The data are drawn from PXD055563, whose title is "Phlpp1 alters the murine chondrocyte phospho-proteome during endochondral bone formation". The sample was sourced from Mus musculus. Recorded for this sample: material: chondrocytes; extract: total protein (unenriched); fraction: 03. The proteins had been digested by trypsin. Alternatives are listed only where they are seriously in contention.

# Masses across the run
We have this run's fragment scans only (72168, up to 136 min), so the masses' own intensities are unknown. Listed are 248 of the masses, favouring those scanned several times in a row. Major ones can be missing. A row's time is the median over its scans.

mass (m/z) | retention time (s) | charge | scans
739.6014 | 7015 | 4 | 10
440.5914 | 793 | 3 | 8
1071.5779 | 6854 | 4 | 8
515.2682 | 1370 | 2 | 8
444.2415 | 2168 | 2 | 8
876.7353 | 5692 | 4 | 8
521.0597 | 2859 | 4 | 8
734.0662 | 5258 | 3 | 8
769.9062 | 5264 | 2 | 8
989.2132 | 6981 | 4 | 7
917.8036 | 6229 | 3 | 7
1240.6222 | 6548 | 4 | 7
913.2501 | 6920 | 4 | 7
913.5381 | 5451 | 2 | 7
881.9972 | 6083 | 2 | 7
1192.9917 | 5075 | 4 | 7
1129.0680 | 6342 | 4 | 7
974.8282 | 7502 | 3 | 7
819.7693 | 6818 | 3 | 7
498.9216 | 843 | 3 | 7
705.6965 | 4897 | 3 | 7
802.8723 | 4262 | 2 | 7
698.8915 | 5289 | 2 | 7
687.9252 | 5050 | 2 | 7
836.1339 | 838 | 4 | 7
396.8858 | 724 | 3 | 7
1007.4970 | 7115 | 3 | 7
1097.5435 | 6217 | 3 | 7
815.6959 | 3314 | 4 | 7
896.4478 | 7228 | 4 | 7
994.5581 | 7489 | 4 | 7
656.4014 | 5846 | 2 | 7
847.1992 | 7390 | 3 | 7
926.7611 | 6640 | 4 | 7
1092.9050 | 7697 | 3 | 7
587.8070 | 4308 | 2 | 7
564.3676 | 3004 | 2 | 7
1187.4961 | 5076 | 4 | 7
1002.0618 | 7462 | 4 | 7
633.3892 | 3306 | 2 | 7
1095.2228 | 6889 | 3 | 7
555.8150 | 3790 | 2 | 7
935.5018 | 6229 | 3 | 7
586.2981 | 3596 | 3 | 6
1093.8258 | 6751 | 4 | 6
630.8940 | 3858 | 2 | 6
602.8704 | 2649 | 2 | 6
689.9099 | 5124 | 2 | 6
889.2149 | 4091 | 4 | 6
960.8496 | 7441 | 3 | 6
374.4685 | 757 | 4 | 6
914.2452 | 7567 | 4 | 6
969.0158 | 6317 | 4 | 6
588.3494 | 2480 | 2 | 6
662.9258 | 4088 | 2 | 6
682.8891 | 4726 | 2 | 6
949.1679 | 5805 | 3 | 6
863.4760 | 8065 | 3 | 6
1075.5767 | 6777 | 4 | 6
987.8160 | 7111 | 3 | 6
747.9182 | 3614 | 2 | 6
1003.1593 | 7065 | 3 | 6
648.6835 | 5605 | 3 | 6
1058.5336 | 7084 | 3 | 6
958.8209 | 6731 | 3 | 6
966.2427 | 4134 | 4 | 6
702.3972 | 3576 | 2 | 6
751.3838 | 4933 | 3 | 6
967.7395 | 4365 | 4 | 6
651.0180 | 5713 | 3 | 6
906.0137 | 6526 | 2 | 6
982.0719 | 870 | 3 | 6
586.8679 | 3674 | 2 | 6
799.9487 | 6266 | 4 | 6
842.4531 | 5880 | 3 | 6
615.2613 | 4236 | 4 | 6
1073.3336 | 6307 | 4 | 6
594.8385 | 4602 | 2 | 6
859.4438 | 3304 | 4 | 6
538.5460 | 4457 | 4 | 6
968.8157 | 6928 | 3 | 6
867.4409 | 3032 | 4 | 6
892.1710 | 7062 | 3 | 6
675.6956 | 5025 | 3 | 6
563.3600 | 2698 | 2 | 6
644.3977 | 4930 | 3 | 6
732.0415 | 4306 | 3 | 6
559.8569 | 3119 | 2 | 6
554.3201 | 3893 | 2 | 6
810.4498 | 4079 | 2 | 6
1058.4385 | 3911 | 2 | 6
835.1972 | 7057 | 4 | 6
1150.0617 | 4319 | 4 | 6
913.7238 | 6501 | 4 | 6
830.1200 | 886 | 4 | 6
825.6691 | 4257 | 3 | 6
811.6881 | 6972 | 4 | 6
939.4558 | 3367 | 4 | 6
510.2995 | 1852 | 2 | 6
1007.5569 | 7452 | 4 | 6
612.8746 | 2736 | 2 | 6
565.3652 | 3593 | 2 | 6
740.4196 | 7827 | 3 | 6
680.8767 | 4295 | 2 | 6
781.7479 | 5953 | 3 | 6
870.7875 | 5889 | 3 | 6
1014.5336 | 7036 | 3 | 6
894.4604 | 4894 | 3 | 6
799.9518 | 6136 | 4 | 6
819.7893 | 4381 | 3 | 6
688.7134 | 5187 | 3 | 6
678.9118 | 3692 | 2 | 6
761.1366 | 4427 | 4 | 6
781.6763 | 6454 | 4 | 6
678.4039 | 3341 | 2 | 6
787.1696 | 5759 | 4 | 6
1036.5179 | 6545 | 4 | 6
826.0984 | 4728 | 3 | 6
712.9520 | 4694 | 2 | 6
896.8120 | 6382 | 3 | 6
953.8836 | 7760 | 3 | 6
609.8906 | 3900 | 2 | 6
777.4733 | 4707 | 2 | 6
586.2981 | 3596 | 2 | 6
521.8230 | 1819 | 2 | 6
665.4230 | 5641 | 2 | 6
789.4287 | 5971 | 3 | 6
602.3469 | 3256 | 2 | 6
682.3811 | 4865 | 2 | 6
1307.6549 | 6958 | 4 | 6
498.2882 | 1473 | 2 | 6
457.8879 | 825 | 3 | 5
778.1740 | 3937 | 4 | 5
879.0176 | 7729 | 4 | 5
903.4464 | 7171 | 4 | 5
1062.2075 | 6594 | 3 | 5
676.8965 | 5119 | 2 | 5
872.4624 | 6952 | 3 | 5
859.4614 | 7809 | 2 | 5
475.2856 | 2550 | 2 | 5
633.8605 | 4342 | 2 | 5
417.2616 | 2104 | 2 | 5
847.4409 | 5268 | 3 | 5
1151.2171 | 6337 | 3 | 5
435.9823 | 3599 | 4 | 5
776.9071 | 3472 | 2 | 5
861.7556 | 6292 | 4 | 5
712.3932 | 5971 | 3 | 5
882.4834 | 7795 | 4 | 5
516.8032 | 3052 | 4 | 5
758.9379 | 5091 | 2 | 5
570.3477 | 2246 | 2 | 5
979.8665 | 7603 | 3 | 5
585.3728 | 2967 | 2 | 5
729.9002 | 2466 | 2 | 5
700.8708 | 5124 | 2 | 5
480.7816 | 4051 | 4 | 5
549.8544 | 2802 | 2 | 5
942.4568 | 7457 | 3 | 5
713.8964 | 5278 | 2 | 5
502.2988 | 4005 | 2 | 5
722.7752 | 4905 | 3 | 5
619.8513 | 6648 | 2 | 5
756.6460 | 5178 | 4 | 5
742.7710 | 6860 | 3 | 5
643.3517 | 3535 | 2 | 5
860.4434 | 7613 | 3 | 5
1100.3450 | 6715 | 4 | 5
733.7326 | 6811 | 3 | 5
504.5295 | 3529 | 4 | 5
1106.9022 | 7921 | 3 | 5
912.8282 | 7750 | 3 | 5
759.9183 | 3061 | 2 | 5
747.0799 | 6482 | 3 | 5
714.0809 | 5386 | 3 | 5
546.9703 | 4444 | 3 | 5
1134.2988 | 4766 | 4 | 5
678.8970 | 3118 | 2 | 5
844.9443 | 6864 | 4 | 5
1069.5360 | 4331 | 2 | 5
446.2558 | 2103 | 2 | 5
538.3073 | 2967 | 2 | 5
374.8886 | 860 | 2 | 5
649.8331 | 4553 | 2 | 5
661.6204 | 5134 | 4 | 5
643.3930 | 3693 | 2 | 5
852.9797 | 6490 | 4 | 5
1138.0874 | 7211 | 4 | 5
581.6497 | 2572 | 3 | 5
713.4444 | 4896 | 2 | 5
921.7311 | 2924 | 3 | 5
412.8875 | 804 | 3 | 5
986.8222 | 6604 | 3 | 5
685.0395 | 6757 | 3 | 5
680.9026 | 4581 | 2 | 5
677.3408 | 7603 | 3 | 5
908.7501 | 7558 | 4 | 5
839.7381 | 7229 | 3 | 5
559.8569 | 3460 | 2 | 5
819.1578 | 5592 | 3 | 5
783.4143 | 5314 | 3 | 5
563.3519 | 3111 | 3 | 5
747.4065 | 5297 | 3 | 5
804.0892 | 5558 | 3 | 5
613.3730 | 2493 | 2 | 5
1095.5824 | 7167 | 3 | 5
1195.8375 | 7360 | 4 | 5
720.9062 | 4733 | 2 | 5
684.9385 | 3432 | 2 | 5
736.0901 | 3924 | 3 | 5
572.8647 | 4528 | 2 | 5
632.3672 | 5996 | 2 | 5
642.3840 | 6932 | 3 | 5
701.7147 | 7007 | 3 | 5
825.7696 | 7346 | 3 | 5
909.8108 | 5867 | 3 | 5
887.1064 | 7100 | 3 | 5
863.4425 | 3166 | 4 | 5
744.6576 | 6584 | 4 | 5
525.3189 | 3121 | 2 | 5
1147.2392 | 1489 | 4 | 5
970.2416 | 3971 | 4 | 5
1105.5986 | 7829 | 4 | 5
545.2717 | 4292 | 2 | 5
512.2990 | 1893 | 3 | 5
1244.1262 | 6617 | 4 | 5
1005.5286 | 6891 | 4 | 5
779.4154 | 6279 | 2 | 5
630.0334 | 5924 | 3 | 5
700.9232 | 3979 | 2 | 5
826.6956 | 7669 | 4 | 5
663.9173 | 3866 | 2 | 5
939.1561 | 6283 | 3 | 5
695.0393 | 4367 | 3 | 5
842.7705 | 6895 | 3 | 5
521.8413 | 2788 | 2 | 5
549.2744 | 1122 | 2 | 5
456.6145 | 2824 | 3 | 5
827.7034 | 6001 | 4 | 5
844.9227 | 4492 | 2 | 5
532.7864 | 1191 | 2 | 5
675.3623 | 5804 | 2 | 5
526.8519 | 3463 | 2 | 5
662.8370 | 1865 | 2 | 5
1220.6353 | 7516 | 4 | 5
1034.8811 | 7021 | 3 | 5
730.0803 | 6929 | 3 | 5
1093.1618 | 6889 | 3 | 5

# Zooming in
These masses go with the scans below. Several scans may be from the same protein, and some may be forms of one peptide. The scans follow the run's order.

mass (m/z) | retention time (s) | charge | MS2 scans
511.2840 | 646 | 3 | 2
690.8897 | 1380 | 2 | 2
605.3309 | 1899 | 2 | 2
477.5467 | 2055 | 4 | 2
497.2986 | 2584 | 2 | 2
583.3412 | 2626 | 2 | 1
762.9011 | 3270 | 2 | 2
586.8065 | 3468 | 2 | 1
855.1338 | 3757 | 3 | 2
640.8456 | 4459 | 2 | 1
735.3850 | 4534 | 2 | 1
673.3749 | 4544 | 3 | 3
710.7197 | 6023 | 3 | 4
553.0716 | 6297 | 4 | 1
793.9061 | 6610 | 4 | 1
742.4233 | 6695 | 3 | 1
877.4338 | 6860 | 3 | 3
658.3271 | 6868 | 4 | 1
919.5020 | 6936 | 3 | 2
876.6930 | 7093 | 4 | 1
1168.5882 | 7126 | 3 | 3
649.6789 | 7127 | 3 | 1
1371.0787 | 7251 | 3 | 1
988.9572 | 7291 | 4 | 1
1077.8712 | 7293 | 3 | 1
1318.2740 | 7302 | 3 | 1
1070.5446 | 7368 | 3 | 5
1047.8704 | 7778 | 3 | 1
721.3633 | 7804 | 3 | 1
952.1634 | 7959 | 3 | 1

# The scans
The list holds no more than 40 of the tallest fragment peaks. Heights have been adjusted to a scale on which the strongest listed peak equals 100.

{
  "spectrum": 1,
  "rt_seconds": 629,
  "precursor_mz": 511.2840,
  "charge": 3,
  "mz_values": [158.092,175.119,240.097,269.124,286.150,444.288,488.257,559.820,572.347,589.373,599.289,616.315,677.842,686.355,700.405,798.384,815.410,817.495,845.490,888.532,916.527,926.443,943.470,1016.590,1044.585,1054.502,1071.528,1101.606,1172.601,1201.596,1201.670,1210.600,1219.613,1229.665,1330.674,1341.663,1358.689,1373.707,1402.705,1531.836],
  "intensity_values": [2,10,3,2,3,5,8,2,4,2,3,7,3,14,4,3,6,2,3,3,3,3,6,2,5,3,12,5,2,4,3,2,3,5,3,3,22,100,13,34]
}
Call: [TMTpro]-RQQQAQGQQR, probability 99%
Source protein: Coiled-coil domain-containing protein 137 (Ccdc137, Q8R0K4)
Ion assignments:
  175.12 y1
  488.26 y4
  616.32 y5
  815.41 y7
  943.47 y8
  1071.53 y9
  589.37 b2
  845.49 b4
  916.53 b5
  1044.59 b6
  1101.61 b7
  1229.67 b8
  158.09 y1-17
  286.15 y2-17
  599.29 y5-17
  798.38 y7-17
  926.44 y8-17
  1054.50 y9-17
  572.35 b2-17
  700.41 b3-17
  817.50 a4
  888.53 a5
  1016.59 a6
  1201.67 a8
  1531.84 p

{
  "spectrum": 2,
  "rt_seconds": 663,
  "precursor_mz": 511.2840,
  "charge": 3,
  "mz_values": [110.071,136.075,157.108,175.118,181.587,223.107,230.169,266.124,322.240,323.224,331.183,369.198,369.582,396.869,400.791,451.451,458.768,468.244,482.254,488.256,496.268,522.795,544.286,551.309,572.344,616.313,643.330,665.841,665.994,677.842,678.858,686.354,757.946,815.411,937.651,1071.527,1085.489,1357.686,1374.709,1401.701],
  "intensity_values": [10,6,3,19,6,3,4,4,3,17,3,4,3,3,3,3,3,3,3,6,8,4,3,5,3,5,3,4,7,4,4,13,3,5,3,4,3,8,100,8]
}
Same precursor as scan 1. Recurring here: that scan's y1, y4, y5, y7 and y9.
Call: [TMTpro]-RQQQAQGQQR, probability 99%
Source protein: Coiled-coil domain-containing protein 137 (Ccdc137, Q8R0K4)
Ion assignments:
  175.12 y1
  488.26 y4
  616.31 y5
  815.41 y7
  1071.53 y9
  458.77 b5^2+
  522.80 b6^2+
  551.31 b7^2+
  157.11 y1-18
  572.34 b2-17

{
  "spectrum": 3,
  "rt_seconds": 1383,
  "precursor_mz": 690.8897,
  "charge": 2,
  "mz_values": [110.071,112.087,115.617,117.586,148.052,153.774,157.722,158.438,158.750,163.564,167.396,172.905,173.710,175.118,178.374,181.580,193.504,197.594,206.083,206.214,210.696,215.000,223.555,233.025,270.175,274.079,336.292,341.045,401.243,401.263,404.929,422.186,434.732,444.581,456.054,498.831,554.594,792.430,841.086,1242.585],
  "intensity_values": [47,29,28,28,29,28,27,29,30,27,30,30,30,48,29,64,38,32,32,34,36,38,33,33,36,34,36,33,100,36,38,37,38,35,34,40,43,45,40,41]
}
Call: unknown

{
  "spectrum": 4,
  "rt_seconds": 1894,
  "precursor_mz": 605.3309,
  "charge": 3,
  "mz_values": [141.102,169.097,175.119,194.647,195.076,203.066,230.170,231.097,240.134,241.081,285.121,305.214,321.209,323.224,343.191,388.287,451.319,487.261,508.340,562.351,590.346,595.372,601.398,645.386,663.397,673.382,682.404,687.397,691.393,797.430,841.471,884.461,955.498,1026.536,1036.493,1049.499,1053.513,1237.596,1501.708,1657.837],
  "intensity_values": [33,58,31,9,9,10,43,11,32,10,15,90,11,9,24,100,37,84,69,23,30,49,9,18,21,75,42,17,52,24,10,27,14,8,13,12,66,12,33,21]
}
Call: EEK[TMTpro]PAASDSSGK[TMTpro], probability 99%
Source protein: TFG protein (Tfg, Q9Z1A1)
Ion assignments:
  451.32 y1
  508.34 y2
  595.37 y3
  682.40 y4
  797.43 y5
  884.46 y6
  955.50 y7
  1026.54 y8
  691.39 b3
  241.08 b2-18
  673.38 b3-18
  841.47 b5-18
  231.10 a2
  663.40 a3
  240.13 int(PAA)
  601.40 int(K[TMTpro]PA)
  305.21 whole tag

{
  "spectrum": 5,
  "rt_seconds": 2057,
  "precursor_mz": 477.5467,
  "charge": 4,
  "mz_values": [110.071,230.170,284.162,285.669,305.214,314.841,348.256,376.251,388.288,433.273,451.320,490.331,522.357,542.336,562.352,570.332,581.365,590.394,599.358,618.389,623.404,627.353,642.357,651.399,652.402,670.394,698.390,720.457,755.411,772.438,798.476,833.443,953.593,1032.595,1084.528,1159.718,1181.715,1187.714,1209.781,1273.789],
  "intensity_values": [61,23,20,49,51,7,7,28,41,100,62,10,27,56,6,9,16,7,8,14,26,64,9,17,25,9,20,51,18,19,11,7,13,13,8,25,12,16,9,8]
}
Call: [TMTpro]-AGHGAGK[TMTpro]PTAK[TMTpro], probability 99%
Source protein: Prolyl endopeptidase (Prep, Q9QUR6)
Ion assignments:
  451.32 y1
  522.36 y2
  623.40 y3
  720.46 y4
  1209.78 y6
  376.25 b1
  433.27 b2
  570.33 b3
  285.67 b3^2+
  627.35 b4
  698.39 b5
  755.41 b6
  1187.71 b7
  348.26 a1
  542.34 a3
  599.36 a4
  670.39 a5
  1159.72 a7
  490.33 int(GK[TMTpro])
  618.39 int(GAGK[TMTpro])
  110.07 Imm-H
  305.21 whole tag

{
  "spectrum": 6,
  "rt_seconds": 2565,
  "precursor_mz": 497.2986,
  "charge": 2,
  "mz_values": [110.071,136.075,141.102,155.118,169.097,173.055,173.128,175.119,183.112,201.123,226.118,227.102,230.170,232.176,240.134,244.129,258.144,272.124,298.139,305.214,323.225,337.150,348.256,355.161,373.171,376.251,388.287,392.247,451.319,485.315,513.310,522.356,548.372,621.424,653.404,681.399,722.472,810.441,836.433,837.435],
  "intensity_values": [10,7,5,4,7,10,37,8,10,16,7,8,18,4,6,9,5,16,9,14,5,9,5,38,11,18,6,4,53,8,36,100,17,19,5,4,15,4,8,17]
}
Call: DGVTVAK[TMTpro], probability 98%
Source protein: 60 kDa heat shock protein, mitochondrial (Hspd1, P63038)
Ion assignments:
  451.32 y1
  522.36 y2
  621.42 y3
  722.47 y4
  173.06 b2
  272.12 b3
  373.17 b4
  355.16 b4-18
  244.13 a3
  173.13 int(VT-28)
  183.11 int(VT-18)
  201.12 int(VT)
  240.13 int(GVT-18)
  258.14 int(GVT)
  305.21 whole tag

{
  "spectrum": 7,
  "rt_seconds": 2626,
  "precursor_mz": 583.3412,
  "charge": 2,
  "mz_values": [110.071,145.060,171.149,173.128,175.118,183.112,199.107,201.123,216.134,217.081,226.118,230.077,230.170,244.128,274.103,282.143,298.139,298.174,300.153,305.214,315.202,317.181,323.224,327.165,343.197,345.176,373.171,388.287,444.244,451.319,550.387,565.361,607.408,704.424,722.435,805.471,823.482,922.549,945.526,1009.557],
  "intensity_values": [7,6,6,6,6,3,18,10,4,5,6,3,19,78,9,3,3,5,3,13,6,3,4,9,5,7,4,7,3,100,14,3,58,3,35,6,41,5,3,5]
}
Call: SGVVTDGVK[TMTpro], probability 99%
Source protein: Electron transfer flavoprotein subunit beta (Etfb, Q9DCW4)
Ion assignments:
  451.32 y1
  550.39 y2
  607.41 y3
  722.44 y4
  823.48 y5
  922.55 y6
  145.06 b2
  244.13 b3
  343.20 b4
  444.24 b5
  704.42 y4-18
  805.47 y5-18
  226.12 b3-18
  216.13 a3
  315.20 a4
  173.13 int(VT-28)
  183.11 int(VT-18)
  201.12 int(VT)
  217.08 int(TD)
  274.10 int(TDG)
  373.17 int(VTDG)
  305.21 whole tag

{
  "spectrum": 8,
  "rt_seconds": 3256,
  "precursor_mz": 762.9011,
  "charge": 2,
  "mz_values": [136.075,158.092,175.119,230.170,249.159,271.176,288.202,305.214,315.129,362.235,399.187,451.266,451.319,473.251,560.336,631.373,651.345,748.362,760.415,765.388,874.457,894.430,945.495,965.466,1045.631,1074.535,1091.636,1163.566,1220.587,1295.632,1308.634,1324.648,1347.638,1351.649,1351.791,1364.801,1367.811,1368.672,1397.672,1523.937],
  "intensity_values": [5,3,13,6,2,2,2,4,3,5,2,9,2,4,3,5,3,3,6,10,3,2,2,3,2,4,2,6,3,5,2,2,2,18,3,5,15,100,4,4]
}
Call: [TMTpro]-GPTAENAEYLR, probability 99%
Source protein: Epidermal growth factor receptor (Egfr, Q01279)
Ion assignments:
  175.12 y1
  288.20 y2
  451.27 y3
  651.35 y5
  765.39 y6
  894.43 y7
  965.47 y8
  1163.57 y10
  362.24 b1
  560.34 b3
  631.37 b4
  760.42 b5
  874.46 b6
  945.50 b7
  1074.54 b8
  158.09 y1-17
  271.18 y2-17
  748.36 y6-17
  315.13 int(AEN)
  399.19 int(PTAE)
  136.08 Imm-Y
  305.21 whole tag

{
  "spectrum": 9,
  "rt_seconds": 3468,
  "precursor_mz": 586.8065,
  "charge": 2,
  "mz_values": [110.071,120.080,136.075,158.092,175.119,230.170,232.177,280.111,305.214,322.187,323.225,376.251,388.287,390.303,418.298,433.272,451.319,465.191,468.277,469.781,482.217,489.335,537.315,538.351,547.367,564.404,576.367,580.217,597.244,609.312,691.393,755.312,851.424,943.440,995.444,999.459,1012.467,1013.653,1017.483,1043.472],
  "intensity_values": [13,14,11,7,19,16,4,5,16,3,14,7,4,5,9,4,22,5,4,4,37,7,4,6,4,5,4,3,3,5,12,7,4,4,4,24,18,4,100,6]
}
Call: [TMTpro]-IASDC[Carbamidomethyl]FR, probability 99%
Source protein: NTF2-related export protein 1 (Nxt1, Q9QZV9) (or a close relative)
Ion assignments:
  175.12 y1
  322.19 y2
  482.22 y3
  597.24 y4
  755.31 y6
  418.30 b1
  489.34 b2
  576.37 b3
  691.39 b4
  851.42 b5
  158.09 y1-17
  465.19 y3-17
  580.22 y4-17
  390.30 a1
  120.08 Imm-F
  305.21 whole tag

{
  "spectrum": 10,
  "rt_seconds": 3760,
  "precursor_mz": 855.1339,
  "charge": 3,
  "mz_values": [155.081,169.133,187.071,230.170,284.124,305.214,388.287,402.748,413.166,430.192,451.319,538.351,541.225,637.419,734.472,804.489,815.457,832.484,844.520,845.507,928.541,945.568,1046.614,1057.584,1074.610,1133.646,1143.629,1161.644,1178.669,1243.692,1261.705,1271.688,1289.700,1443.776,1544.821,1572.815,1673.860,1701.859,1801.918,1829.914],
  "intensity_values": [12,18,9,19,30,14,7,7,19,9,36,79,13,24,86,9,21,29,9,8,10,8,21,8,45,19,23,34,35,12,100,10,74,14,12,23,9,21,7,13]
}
Call: [TMTpro]-RELEIESQPGEEQPVSK[TMTpro], probability 99%
Source protein: U3 small nucleolar RNA-associated protein 6 homolog (Utp6, Q8VCY6)
Ion assignments:
  451.32 y1
  538.35 y2
  637.42 y3
  734.47 y4
  832.48 b4
  945.57 b5
  1074.61 b6
  1161.64 b7
  1289.70 b8
  1443.78 b10
  1572.82 b11
  1701.86 b12
  1829.91 b13
  844.52 y5-18
  845.51 y5-17
  815.46 b4-17
  928.54 b5-17
  1057.58 b6-17
  1143.63 b7-18
  1271.69 b8-18
  804.49 a4
  1046.61 a6
  1133.65 a7
  1261.71 a8
  1544.82 a11
  1673.86 a12
  1801.92 a13
  155.08 int(PG)
  187.07 int(GE)
  284.12 int(PGE)
  413.17 int(PGEE)
  541.23 int(PGEEQ)
  305.21 whole tag

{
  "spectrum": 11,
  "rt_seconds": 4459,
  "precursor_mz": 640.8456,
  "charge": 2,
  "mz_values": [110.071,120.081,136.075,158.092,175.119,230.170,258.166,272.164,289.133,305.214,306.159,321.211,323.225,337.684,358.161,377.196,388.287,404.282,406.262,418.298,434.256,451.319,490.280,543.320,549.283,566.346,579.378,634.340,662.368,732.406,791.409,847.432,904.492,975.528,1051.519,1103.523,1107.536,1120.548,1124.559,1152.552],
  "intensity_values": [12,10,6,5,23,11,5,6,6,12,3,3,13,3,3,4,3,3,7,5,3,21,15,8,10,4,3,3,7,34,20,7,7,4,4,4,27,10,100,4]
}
Call: [TMTpro]-EDLELAMR, probability 99%
Source protein: Serine/threonine-protein kinase 10 (Stk10, O55098)
Ion assignments:
  175.12 y1
  306.16 y2
  377.20 y3
  490.28 y4
  732.41 y6
  847.43 y7
  434.26 b1
  549.28 b2
  662.37 b3
  791.41 b4
  904.49 b5
  975.53 b6
  158.09 y1-17
  289.13 y2-17
  406.26 a1
  358.16 int(DLE)
  305.21 whole tag

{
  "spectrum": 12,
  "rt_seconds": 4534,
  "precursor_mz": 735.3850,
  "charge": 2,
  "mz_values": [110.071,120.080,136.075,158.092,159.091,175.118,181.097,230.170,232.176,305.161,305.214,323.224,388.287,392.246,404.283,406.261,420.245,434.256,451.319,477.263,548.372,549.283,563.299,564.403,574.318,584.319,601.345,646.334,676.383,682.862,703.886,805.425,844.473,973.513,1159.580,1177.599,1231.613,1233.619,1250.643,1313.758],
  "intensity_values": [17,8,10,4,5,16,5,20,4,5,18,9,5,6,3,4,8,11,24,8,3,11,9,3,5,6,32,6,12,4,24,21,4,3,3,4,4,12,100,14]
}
Call: [TMTpro]-EELEPM[Oxidation]VFR, probability 99%
Source protein: Prolyl endopeptidase (Prep, Q9QUR6)
Ion assignments:
  175.12 y1
  434.26 b1
  563.30 b2
  676.38 b3
  805.43 b4
  158.09 y1-17
  305.16 y2-17
  601.35 y5-64
  406.26 a1
  120.08 Imm-F
  305.21 whole tag

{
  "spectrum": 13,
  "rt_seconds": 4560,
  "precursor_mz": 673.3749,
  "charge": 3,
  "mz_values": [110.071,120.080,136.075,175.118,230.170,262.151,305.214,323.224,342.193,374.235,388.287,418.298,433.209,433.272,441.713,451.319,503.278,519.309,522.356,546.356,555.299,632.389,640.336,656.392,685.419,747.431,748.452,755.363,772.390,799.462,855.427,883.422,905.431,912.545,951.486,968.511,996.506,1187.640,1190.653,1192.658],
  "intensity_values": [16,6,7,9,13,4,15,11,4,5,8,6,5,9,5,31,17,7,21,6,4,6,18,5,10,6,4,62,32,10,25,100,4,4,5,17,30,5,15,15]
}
Call: no peptide assigned

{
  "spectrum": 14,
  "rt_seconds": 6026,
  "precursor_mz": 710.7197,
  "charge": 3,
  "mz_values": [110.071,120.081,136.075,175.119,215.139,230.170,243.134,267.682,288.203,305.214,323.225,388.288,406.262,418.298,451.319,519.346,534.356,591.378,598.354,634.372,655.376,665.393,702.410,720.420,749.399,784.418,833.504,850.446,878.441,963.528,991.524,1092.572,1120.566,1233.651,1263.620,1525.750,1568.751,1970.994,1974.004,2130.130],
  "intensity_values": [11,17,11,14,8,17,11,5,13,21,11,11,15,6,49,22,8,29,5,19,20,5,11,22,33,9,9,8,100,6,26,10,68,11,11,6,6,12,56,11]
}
Call: [TMTpro]-TLN[Deamidated]DELEIIEGM[Oxidation]K[TMTpro], probability 99%
Source protein: 60 kDa heat shock protein, mitochondrial (Hspd1, P63038)
Ion assignments:
  451.32 y1
  598.35 y2
  655.38 y3
  784.42 y4
  406.26 b1
  519.35 b2
  634.37 b3
  749.40 b4
  878.44 b5
  991.52 b6
  1120.57 b7
  1233.65 b8
  534.36 y2-64
  591.38 y3-64
  720.42 y4-64
  833.50 y5-64
  850.45 a5
  963.53 a6
  1092.57 a7
  215.14 int(EL-28)
  243.13 int(EL)
  305.21 whole tag

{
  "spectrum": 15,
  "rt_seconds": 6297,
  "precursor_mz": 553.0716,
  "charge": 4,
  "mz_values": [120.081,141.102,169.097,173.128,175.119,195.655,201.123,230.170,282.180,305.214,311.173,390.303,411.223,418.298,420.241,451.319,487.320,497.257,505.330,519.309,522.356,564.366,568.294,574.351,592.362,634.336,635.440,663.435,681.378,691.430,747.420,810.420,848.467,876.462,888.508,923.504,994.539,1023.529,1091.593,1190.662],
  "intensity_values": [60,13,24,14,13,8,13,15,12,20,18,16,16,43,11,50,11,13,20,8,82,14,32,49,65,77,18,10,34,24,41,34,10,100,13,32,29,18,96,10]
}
Call: [TMTpro]-ISSVQSIVPALEIANAHR, probability 99%
Source protein: 60 kDa heat shock protein, mitochondrial (Hspd1, P63038)
Ion assignments:
  175.12 y1
  497.26 y4
  568.29 y5
  681.38 y6
  810.42 y7
  923.50 y8
  994.54 y9
  1091.59 y10
  1190.66 y11
  418.30 b1
  505.33 b2
  592.36 b3
  691.43 b4
  487.32 b2-18
  574.35 b3-18
  888.51 b6-18
  390.30 a1
  564.37 a3
  663.44 a4
  141.10 int(PA-28)
  169.10 int(PA)
  173.13 int(SI-28)
  201.12 int(SI)
  282.18 int(PAL)
  411.22 int(PALE)
  305.21 whole tag
Likely also present: [TMTpro]-DVDLEFLAK[TMTpro], 3+, precursor 553.33. Ions: y1 451.32, b2 519.31, y2 522.36, b3 634.34, y3 635.44, b4 747.42, b5 876.46, b6 1023.53

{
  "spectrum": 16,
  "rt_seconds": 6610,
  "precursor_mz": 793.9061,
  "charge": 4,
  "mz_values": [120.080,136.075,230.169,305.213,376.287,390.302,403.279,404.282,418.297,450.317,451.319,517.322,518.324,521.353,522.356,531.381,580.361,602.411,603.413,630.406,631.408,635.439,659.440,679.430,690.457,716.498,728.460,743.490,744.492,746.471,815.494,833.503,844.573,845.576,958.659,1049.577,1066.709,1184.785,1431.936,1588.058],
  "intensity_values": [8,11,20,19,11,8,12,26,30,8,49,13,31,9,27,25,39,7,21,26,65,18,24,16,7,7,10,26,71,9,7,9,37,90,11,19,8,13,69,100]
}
Call: [TMTpro]-ILQSSSEVGYDAM[Oxidation]LGDFVNM[Oxidation]VEK[TMTpro], probability 90%
Source protein: 60 kDa heat shock protein, mitochondrial (Hspd1, P63038)
Ion assignments:
  451.32 y1
  580.36 y2
  679.43 y3
  418.30 b1
  531.38 b2
  659.44 b3
  746.47 b4
  833.50 b5
  1049.58 b7
  728.46 b4-18
  815.49 b5-18
  390.30 a1
  120.08 Imm-F
  136.08 Imm-Y
  305.21 whole tag

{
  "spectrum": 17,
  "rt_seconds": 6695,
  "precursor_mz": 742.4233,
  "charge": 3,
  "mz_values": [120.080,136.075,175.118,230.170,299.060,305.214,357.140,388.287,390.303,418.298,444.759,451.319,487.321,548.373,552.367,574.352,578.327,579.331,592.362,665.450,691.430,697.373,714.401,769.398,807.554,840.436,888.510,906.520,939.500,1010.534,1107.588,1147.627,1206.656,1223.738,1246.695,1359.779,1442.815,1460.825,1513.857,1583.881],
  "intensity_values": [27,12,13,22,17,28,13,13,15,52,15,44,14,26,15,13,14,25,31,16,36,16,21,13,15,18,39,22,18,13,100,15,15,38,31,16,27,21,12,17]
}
Compared with scan 15, this peptide measures about 15.99 Da heavier. The peaks in common include scan 15's b1, b3, b4 and y1. Shifted by that mass: scan 15's y6 to 697.37, y8 to 939.50, y9 to 1010.53, y10 to 1107.59, y11 to 1206.66.
Call: [TMTpro]-ISSVQSIVPALEIANAH[Oxidation]R, probability 70%; alternatively other, probability 30%
Source protein: 60 kDa heat shock protein, mitochondrial (Hspd1, P63038), if the peptide is right
Ion assignments:
  175.12 y1
  697.37 y6
  939.50 y8
  1010.53 y9
  1107.59 y10
  1206.66 y11
  418.30 b1
  592.36 b3
  691.43 b4
  906.52 b6
  487.32 b2-18
  574.35 b3-18
  888.51 b6-18
  390.30 a1
  305.21 whole tag

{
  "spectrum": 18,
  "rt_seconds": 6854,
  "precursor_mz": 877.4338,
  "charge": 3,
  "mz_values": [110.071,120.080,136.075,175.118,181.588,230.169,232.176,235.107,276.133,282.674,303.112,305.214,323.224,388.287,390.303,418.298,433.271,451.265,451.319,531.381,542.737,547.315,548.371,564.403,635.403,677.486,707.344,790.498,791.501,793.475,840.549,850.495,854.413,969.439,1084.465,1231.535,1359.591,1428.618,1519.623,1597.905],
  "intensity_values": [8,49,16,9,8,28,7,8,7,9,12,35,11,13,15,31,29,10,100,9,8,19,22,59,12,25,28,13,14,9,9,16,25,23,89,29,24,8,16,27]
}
Call: [TMTpro]-QNC[Carbamidomethyl]FDDFQC[Carbamidomethyl]AAEYLIK[TMTpro], probability 99%
Source protein: Prolyl endopeptidase (Prep, Q9QUR6)
Ion assignments:
  451.32 y1
  564.40 y2
  677.49 y3
  840.55 y4
  433.27 b1
  547.32 b2
  707.34 b3
  854.41 b4
  969.44 b5
  1084.47 b6
  1231.54 b7
  1359.59 b8
  1519.62 b9
  276.13 int(FQ)
  303.11 int(C[Carbamidomethyl]AA)
  120.08 Imm-F
  136.08 Imm-Y
  305.21 whole tag

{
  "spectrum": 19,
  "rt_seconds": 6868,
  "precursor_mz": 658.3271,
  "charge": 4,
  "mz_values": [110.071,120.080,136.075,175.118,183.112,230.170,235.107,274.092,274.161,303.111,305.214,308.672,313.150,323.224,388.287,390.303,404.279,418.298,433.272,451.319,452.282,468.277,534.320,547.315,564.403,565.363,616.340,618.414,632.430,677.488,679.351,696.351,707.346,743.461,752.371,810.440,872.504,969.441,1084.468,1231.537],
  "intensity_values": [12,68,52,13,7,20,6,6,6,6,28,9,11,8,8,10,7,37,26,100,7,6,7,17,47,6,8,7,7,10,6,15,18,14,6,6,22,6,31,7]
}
The same neutral mass as scan 18, in a different charge state and at about the same time. The peaks in common include that scan's b2, b3, b5, b6, b7, y1, y2 and y3.
Call: [TMTpro]-QNC[Carbamidomethyl]FDDFQC[Carbamidomethyl]AAEYLIK[TMTpro], probability 99%
Source protein: Prolyl endopeptidase (Prep, Q9QUR6)
Ion assignments:
  451.32 y1
  564.40 y2
  677.49 y3
  433.27 b1
  547.32 b2
  707.35 b3
  969.44 b5
  1084.47 b6
  1231.54 b7
  679.35 a3
  303.11 int(C[Carbamidomethyl]AA)
  120.08 Imm-F
  136.08 Imm-Y
  305.21 whole tag

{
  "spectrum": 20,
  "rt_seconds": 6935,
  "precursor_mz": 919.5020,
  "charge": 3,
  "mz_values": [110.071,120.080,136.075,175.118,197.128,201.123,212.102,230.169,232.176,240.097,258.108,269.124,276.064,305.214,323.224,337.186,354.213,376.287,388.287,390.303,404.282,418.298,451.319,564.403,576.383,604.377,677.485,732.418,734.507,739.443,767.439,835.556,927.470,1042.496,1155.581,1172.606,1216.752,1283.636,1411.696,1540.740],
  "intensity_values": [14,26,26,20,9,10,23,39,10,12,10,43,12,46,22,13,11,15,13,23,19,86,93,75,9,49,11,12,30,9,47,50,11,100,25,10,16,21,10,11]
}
Call: [TMTpro]-LWYC[Carbamidomethyl]DLQQEPNGITGILK[TMTpro], probability 99%
Source protein: Prolyl endopeptidase (Prep, Q9QUR6)
Ion assignments:
  451.32 y1
  564.40 y2
  677.49 y3
  734.51 y4
  835.56 y5
  1216.75 y9
  418.30 b1
  604.38 b2
  767.44 b3
  927.47 b4
  1042.50 b5
  1155.58 b6
  1283.64 b7
  1411.70 b8
  1540.74 b9
  390.30 a1
  576.38 a2
  739.44 a3
  212.10 int(PN)
  240.10 int(QE-18)
  258.11 int(QE)
  269.12 int(PNG)
  276.06 int(C[Carbamidomethyl]D)
  136.08 Imm-Y
  305.21 whole tag

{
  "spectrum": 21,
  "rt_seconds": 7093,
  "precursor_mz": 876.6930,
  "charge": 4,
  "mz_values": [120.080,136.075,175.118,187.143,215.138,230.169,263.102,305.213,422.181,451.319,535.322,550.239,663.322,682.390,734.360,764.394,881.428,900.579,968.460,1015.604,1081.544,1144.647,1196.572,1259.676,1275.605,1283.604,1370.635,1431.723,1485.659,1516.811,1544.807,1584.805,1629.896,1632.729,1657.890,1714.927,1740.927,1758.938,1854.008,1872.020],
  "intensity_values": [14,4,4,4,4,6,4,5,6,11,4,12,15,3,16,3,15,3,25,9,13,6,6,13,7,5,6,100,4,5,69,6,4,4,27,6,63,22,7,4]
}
Call: [TMTpro]-YK[TMTpro]DEDGDLITIFDSSDLSFAIQC[Carbamidomethyl]SR, probability 99%
Source protein: TFG protein (Tfg, Q9Z1A1)
Ion assignments:
  175.12 y1
  422.18 y3
  550.24 y4
  663.32 y5
  734.36 y6
  881.43 y7
  968.46 y8
  1081.54 y9
  1196.57 y10
  1283.60 y11
  1370.64 y12
  1485.66 y13
  1632.73 y14
  900.58 b2
  1015.60 b3
  1144.65 b4
  1259.68 b5
  1431.72 b7
  1544.81 b8
  1657.89 b9
  1758.94 b10
  1872.02 b11
  764.39 b8-17^2+
  1740.93 b10-18
  1854.01 b11-18
  1516.81 a8
  1629.90 a9
  187.14 int(IT-28)
  215.14 int(IT)
  263.10 int(FD)
  120.08 Imm-F
  136.08 Imm-Y
  305.21 whole tag

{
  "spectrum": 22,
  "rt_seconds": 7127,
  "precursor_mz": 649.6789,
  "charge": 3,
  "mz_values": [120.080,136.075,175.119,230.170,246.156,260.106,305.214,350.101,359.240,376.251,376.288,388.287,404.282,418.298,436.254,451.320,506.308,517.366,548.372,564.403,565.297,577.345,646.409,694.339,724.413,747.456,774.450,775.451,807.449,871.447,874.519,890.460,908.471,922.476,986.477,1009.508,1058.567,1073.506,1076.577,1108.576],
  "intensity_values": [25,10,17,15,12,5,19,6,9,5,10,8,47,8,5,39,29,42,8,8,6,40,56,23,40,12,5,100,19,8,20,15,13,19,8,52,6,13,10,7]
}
Call: [TMTpro]-VIEEVSDM[Oxidation]FAFIAR, probability 99%
Source protein: Prolyl endopeptidase (Prep, Q9QUR6)
Ion assignments:
  175.12 y1
  246.16 y2
  359.24 y3
  506.31 y4
  577.35 y5
  724.41 y6
  871.45 y7
  986.48 y8
  1073.51 y9
  404.28 b1
  517.37 b2
  646.41 b3
  775.45 b4
  874.52 b5
  1076.58 b7
  807.45 y7-64
  922.48 y8-64
  1009.51 y9-64
  1108.58 y10-64
  1058.57 b7-18
  376.29 a1
  747.46 a4
  350.10 int(SDM[Oxidation])
  120.08 Imm-F
  305.21 whole tag

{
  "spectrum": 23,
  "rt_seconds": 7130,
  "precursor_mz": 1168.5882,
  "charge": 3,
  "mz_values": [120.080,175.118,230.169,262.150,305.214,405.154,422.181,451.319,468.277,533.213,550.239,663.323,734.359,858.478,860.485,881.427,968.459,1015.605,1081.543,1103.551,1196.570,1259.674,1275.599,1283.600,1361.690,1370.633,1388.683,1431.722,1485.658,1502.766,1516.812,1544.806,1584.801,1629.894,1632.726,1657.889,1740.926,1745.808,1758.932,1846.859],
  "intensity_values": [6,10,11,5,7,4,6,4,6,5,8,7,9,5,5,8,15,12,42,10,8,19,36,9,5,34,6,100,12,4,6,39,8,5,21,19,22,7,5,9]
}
Same neutral mass as scan 21, at another charge. Recurring here: that scan's y7, y8, y9, y10, y11, y12, y13 and y14.
Call: [TMTpro]-YK[TMTpro]DEDGDLITIFDSSDLSFAIQC[Carbamidomethyl]SR, probability 99%
Source protein: TFG protein (Tfg, Q9Z1A1)
Ion assignments:
  175.12 y1
  262.15 y2
  422.18 y3
  550.24 y4
  663.32 y5
  734.36 y6
  881.43 y7
  968.46 y8
  1081.54 y9
  1196.57 y10
  1283.60 y11
  1370.63 y12
  1485.66 y13
  1632.73 y14
  1745.81 y15
  1846.86 y16
  468.28 b1
  1015.61 b3
  1259.67 b5
  1431.72 b7
  1544.81 b8
  1657.89 b9
  1758.93 b10
  405.15 y3-17
  533.21 y4-17
  1740.93 b10-18
  1516.81 a8
  1629.89 a9
  120.08 Imm-F
  305.21 whole tag

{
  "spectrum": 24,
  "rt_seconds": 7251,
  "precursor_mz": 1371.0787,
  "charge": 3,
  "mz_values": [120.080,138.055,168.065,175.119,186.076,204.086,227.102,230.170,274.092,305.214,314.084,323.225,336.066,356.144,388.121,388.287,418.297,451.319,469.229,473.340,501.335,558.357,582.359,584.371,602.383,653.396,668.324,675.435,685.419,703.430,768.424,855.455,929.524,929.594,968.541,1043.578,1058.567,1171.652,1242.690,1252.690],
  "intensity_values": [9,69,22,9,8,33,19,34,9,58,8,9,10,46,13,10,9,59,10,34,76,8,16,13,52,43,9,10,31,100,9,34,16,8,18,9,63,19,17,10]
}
Call: [TMTpro]-PVTTPEEIAQVATISANGDK[TMTpro]DIGNIISDAMK[TMTpro], probability 90%
Source protein: 60 kDa heat shock protein, mitochondrial (Hspd1, P63038)
Ion assignments:
  451.32 y1
  582.36 y2
  653.40 y3
  768.42 y4
  855.46 y5
  968.54 y6
  1252.69 y9
  501.34 b2
  602.38 b3
  703.43 b4
  929.52 b6
  1058.57 b7
  1171.65 b8
  1242.69 b9
  584.37 b3-18
  685.42 b4-18
  473.34 a2
  675.44 a4
  227.10 int(PE)
  356.14 int(PEE)
  469.23 int(PEEI)
  668.32 int(PEEIAQ)
  305.21 whole tag

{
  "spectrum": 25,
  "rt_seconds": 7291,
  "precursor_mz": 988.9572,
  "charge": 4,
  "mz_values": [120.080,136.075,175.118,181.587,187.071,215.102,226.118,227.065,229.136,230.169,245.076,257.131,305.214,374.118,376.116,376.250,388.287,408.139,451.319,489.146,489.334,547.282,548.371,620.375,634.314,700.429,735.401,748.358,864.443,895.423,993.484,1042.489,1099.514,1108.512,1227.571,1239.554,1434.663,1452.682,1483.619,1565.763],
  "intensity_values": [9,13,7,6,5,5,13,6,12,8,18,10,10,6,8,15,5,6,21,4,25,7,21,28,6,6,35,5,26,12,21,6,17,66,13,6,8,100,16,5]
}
Call: [TMTpro]-ALMDEEDMEDVVDADEYLIPQQGFFNSPSTSR, probability 99%
Source protein: Epidermal growth factor receptor (Egfr, Q01279)
Ion assignments:
  175.12 y1
  547.28 y5
  634.31 y6
  748.36 y7
  895.42 y8
  1042.49 y9
  1099.51 y10
  1227.57 y11
  1452.68 y13
  1565.76 y14
  376.25 b1
  489.33 b2
  620.38 b3
  735.40 b4
  864.44 b5
  993.48 b6
  1108.51 b7
  1239.55 b8
  1483.62 b10
  1434.66 y13-18
  187.07 int(DA)
  215.10 int(DV)
  226.12 int(PQ)
  227.07 int(DE-18)
  245.08 int(DE)
  374.12 int(DEE)
  376.12 int(MDE)
  408.14 int(DEY)
  489.15 int(DEED)
  120.08 Imm-F
  136.08 Imm-Y
  305.21 whole tag

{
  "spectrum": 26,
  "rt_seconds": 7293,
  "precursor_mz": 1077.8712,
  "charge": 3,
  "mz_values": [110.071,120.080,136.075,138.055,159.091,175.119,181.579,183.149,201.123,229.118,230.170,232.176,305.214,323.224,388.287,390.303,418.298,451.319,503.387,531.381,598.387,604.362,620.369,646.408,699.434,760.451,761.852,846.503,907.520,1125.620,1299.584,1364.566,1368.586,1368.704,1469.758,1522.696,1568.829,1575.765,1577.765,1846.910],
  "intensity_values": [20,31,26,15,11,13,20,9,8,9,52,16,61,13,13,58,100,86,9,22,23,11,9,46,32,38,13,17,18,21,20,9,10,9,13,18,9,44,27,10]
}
Call: [TMTpro]-LIDNFEGEYDYVTNEGTVFTFK[TMTpro] with a sodium ion in place of a proton (+21.982 Da); the site is not settled, probability 90%
Source protein: Prolyl endopeptidase (Prep, Q9QUR6)
Ion assignments:
  451.32 y1
  598.39 y2
  699.43 y3
  846.50 y4
  1368.70 y9
  1469.76 y10
  1568.83 y11
  1846.91 y13
  418.30 b1
  531.38 b2
  646.41 b3
  760.45 b4
  907.52 b5
  390.30 a1
  503.39 a2
  201.12 int(VT)
  229.12 int(ID)
  120.08 Imm-F
  136.08 Imm-Y
  305.21 whole tag

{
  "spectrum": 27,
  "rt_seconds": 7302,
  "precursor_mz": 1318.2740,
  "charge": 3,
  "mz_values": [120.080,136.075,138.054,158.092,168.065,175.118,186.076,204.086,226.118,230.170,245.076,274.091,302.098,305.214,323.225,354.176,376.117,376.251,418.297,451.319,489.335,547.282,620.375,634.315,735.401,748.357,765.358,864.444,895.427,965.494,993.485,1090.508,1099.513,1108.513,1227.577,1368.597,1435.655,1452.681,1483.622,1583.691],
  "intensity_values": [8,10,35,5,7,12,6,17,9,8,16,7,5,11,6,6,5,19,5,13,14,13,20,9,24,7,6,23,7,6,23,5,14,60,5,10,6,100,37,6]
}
Same neutral mass as scan 25, in a different charge state and at about the same time. Shared peaks include that scan's y1, y5, y6, y7, y8, y10, y11 and y13.
Call: [TMTpro]-ALMDEEDMEDVVDADEYLIPQQGFFNSPSTSR, probability 99%
Source protein: Epidermal growth factor receptor (Egfr, Q01279)
Ion assignments:
  175.12 y1
  547.28 y5
  634.32 y6
  748.36 y7
  895.43 y8
  1099.51 y10
  1227.58 y11
  1452.68 y13
  376.25 b1
  489.34 b2
  620.38 b3
  735.40 b4
  864.44 b5
  993.49 b6
  1108.51 b7
  1368.60 b9
  1483.62 b10
  158.09 y1-17
  1435.66 y13-17
  1090.51 b7-18
  965.49 a6
  226.12 int(PQ)
  245.08 int(DE)
  302.10 int(DAD)
  354.18 int(PQQ)
  376.12 int(MDE)
  120.08 Imm-F
  136.08 Imm-Y
  305.21 whole tag

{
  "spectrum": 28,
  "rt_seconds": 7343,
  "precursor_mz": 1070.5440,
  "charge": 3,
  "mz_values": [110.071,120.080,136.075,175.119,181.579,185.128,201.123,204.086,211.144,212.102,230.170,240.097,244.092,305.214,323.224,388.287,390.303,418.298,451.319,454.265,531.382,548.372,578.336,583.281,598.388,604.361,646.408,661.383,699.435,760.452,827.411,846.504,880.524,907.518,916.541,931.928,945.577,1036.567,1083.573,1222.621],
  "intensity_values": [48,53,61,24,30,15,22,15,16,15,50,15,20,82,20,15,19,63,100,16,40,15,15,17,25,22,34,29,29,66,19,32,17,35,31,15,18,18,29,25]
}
Relative to scan 26, the neutral mass is about 21.98 Da lighter. Shared peaks include scan 26's b2, b3, b4, b5, y1, y2, y3 and y4.
Call: [TMTpro]-LIDNFEGEYDYVTNEGTVFTFK[TMTpro], probability 99%
Source protein: Prolyl endopeptidase (Prep, Q9QUR6)
Ion assignments:
  451.32 y1
  598.39 y2
  699.44 y3
  846.50 y4
  945.58 y5
  418.30 b1
  531.38 b2
  646.41 b3
  760.45 b4
  907.52 b5
  1036.57 b6
  1222.62 b8
  390.30 a1
  201.12 int(VT)
  244.09 int(NE)
  120.08 Imm-F
  136.08 Imm-Y
  305.21 whole tag

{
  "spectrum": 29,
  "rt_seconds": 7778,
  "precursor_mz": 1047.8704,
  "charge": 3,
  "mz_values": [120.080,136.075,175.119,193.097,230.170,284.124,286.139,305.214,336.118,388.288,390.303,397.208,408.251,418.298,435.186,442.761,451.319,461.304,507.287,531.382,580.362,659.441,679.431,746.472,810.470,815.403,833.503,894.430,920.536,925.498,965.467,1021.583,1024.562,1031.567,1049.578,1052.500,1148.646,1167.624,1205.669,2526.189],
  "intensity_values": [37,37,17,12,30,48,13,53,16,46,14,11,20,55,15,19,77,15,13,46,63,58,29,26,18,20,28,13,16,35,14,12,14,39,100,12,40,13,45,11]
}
Against scan 16, this peptide measures about 31.01 Da lighter. Recurring here: that scan's b2, b3, b4, b5, b7, y1, y2 and y3.
Call: [TMTpro]-ILQSSSEVGYDAMLGDFVN[Deamidated]MVEK[TMTpro], probability 99%
Source protein: 60 kDa heat shock protein, mitochondrial (Hspd1, P63038)
Ion assignments:
  451.32 y1
  580.36 y2
  679.43 y3
  810.47 y4
  925.50 y5
  1024.56 y6
  418.30 b1
  531.38 b2
  659.44 b3
  746.47 b4
  833.50 b5
  920.54 b6
  1049.58 b7
  1148.65 b8
  1205.67 b9
  1031.57 b7-18
  390.30 a1
  1021.58 a7
  286.14 int(EVG)
  336.12 int(GYD)
  435.19 int(VGYD)
  120.08 Imm-F
  136.08 Imm-Y
  305.21 whole tag

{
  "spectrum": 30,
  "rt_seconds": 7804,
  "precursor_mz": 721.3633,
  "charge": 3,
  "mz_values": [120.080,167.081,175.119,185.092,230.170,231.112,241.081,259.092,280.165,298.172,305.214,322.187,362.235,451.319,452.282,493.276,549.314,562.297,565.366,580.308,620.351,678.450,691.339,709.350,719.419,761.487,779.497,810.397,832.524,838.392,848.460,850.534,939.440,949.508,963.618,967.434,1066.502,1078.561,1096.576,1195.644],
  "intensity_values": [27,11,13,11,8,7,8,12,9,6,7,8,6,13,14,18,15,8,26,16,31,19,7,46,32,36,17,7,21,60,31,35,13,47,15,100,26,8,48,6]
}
Call: [TMTpro]-GMSEEEVFTEVANLFR, probability 99%
Source protein: Paired amphipathic helix protein Sin3b (Sin3b, Q62141)
Ion assignments:
  175.12 y1
  322.19 y2
  549.31 y4
  620.35 y5
  719.42 y6
  848.46 y7
  949.51 y8
  1096.58 y9
  1195.64 y10
  362.24 b1
  493.28 b2
  580.31 b3
  709.35 b4
  838.39 b5
  967.43 b6
  1066.50 b7
  1078.56 y9-18
  562.30 b3-18
  691.34 b4-18
  810.40 a5
  939.44 a6
  241.08 int(EE-18)
  259.09 int(EE)
  120.08 Imm-F
  305.21 whole tag

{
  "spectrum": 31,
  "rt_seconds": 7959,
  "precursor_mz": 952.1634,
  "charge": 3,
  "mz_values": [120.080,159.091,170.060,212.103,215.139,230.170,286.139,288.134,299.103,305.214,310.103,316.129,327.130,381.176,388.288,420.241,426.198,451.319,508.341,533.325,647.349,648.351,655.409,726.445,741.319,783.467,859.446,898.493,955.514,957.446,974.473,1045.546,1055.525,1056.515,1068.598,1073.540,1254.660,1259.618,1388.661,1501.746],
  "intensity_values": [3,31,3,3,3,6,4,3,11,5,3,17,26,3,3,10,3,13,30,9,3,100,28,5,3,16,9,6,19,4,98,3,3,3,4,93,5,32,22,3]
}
Call: [TMTpro]-DLDPNDVWEIVGELGDGAFGK[TMTpro], probability 99%
Source protein: Serine/threonine-protein kinase 10 (Stk10, O55098)
Ion assignments:
  451.32 y1
  508.34 y2
  655.41 y3
  726.45 y4
  783.47 y5
  898.49 y6
  955.51 y7
  1068.60 y8
  1254.66 y10
  420.24 b1
  533.33 b2
  648.35 b3
  859.45 b5
  974.47 b6
  1073.54 b7
  1259.62 b8
  1388.66 b9
  1501.75 b10
  957.45 b6-17
  1056.52 b7-17
  1045.55 a7
  212.10 int(PN)
  286.14 int(VGE)
  288.13 int(WE-28)
  316.13 int(WE)
  327.13 int(DPN)
  426.20 int(PNDV)
  741.32 int(PNDVWE)
  120.08 Imm-F
  159.09 Imm-W
  305.21 whole tag

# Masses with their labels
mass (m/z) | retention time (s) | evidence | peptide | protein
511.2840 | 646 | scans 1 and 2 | [TMTpro]-RQQQAQGQQR | Ccdc137
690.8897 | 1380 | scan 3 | no label | -
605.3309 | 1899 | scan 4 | EEK[TMTpro]PAASDSSGK[TMTpro] | Tfg
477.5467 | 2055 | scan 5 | [TMTpro]-AGHGAGK[TMTpro]PTAK[TMTpro] | Prep
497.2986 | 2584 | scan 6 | DGVTVAK[TMTpro] | Hspd1
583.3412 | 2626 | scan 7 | SGVVTDGVK[TMTpro] | Etfb
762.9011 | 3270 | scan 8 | [TMTpro]-GPTAENAEYLR | Egfr
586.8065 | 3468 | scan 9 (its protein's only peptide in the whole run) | [TMTpro]-IASDC[Carbamidomethyl]FR | Nxt1 (or a close relative) (rests on one peptide)
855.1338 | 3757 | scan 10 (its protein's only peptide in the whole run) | [TMTpro]-RELEIESQPGEEQPVSK[TMTpro] | Utp6 (rests on one peptide)
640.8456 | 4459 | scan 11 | [TMTpro]-EDLELAMR | Stk10
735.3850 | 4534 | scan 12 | [TMTpro]-EELEPM[Oxidation]VFR | Prep
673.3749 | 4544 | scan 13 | no label | -
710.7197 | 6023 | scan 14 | [TMTpro]-TLN[Deamidated]DELEIIEGM[Oxidation]K[TMTpro] | Hspd1
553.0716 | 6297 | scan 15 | [TMTpro]-ISSVQSIVPALEIANAHR | Hspd1
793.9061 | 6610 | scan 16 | [TMTpro]-ILQSSSEVGYDAM[Oxidation]LGDFVNM[Oxidation]VEK[TMTpro] | Hspd1
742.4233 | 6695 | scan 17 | [TMTpro]-ISSVQSIVPALEIANAH[Oxidation]R (uncertain) | Hspd1, if the peptide is right
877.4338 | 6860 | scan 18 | [TMTpro]-QNC[Carbamidomethyl]FDDFQC[Carbamidomethyl]AAEYLIK[TMTpro] | Prep
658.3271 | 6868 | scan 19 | [TMTpro]-QNC[Carbamidomethyl]FDDFQC[Carbamidomethyl]AAEYLIK[TMTpro] | Prep
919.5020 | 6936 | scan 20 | [TMTpro]-LWYC[Carbamidomethyl]DLQQEPNGITGILK[TMTpro] | Prep
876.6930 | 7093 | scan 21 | [TMTpro]-YK[TMTpro]DEDGDLITIFDSSDLSFAIQC[Carbamidomethyl]SR | Tfg
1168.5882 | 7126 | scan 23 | [TMTpro]-YK[TMTpro]DEDGDLITIFDSSDLSFAIQC[Carbamidomethyl]SR | Tfg
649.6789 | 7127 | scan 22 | [TMTpro]-VIEEVSDM[Oxidation]FAFIAR | Prep
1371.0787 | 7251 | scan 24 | [TMTpro]-PVTTPEEIAQVATISANGDK[TMTpro]DIGNIISDAMK[TMTpro] | Hspd1
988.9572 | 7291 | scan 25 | [TMTpro]-ALMDEEDMEDVVDADEYLIPQQGFFNSPSTSR | Egfr
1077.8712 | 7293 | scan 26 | [TMTpro]-LIDNFEGEYDYVTNEGTVFTFK[TMTpro] with a sodium ion in place of a proton (+21.982 Da); the site is not settled | Prep
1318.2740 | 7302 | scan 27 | [TMTpro]-ALMDEEDMEDVVDADEYLIPQQGFFNSPSTSR | Egfr
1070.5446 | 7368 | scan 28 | [TMTpro]-LIDNFEGEYDYVTNEGTVFTFK[TMTpro] | Prep
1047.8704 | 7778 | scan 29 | [TMTpro]-ILQSSSEVGYDAMLGDFVN[Deamidated]MVEK[TMTpro] | Hspd1
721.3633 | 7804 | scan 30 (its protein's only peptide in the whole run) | [TMTpro]-GMSEEEVFTEVANLFR | Sin3b (rests on one peptide)
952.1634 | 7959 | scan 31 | [TMTpro]-DLDPNDVWEIVGELGDGAFGK[TMTpro] | Stk10

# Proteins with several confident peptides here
- Scans 4, 21 and 23: 2 peptides of TFG protein (Tfg, Q9Z1A1). These scans cover residues 58-82 and 145-156 of its 397 residues.
- Scans 5, 12, 18, 19, 20, 22, 26 and 28: 6 peptides of Prolyl endopeptidase (Prep, Q9QUR6). These scans cover residues 261-278, 282-303, 415-423, 524-539 and 678-702 of its 710 residues.
- Scans 6, 14, 15, 16, 24 and 29: 5 peptides of 60 kDa heat shock protein, mitochondrial (Hspd1, P63038). These scans cover residues 76-82, 161-191, 206-218, 251-268 and 494-516 of its 573 residues. Scan 17 may belong here too.
- Scans 8, 25 and 27: 2 peptides of Epidermal growth factor receptor (Egfr, Q01279). These scans cover residues 1002-1033 and 1189-1199 of its 1210 residues.
- Scans 11 and 31: 2 peptides of Serine/threonine-protein kinase 10 (Stk10, O55098). These scans cover residues 29-49 and 703-710 of its 966 residues.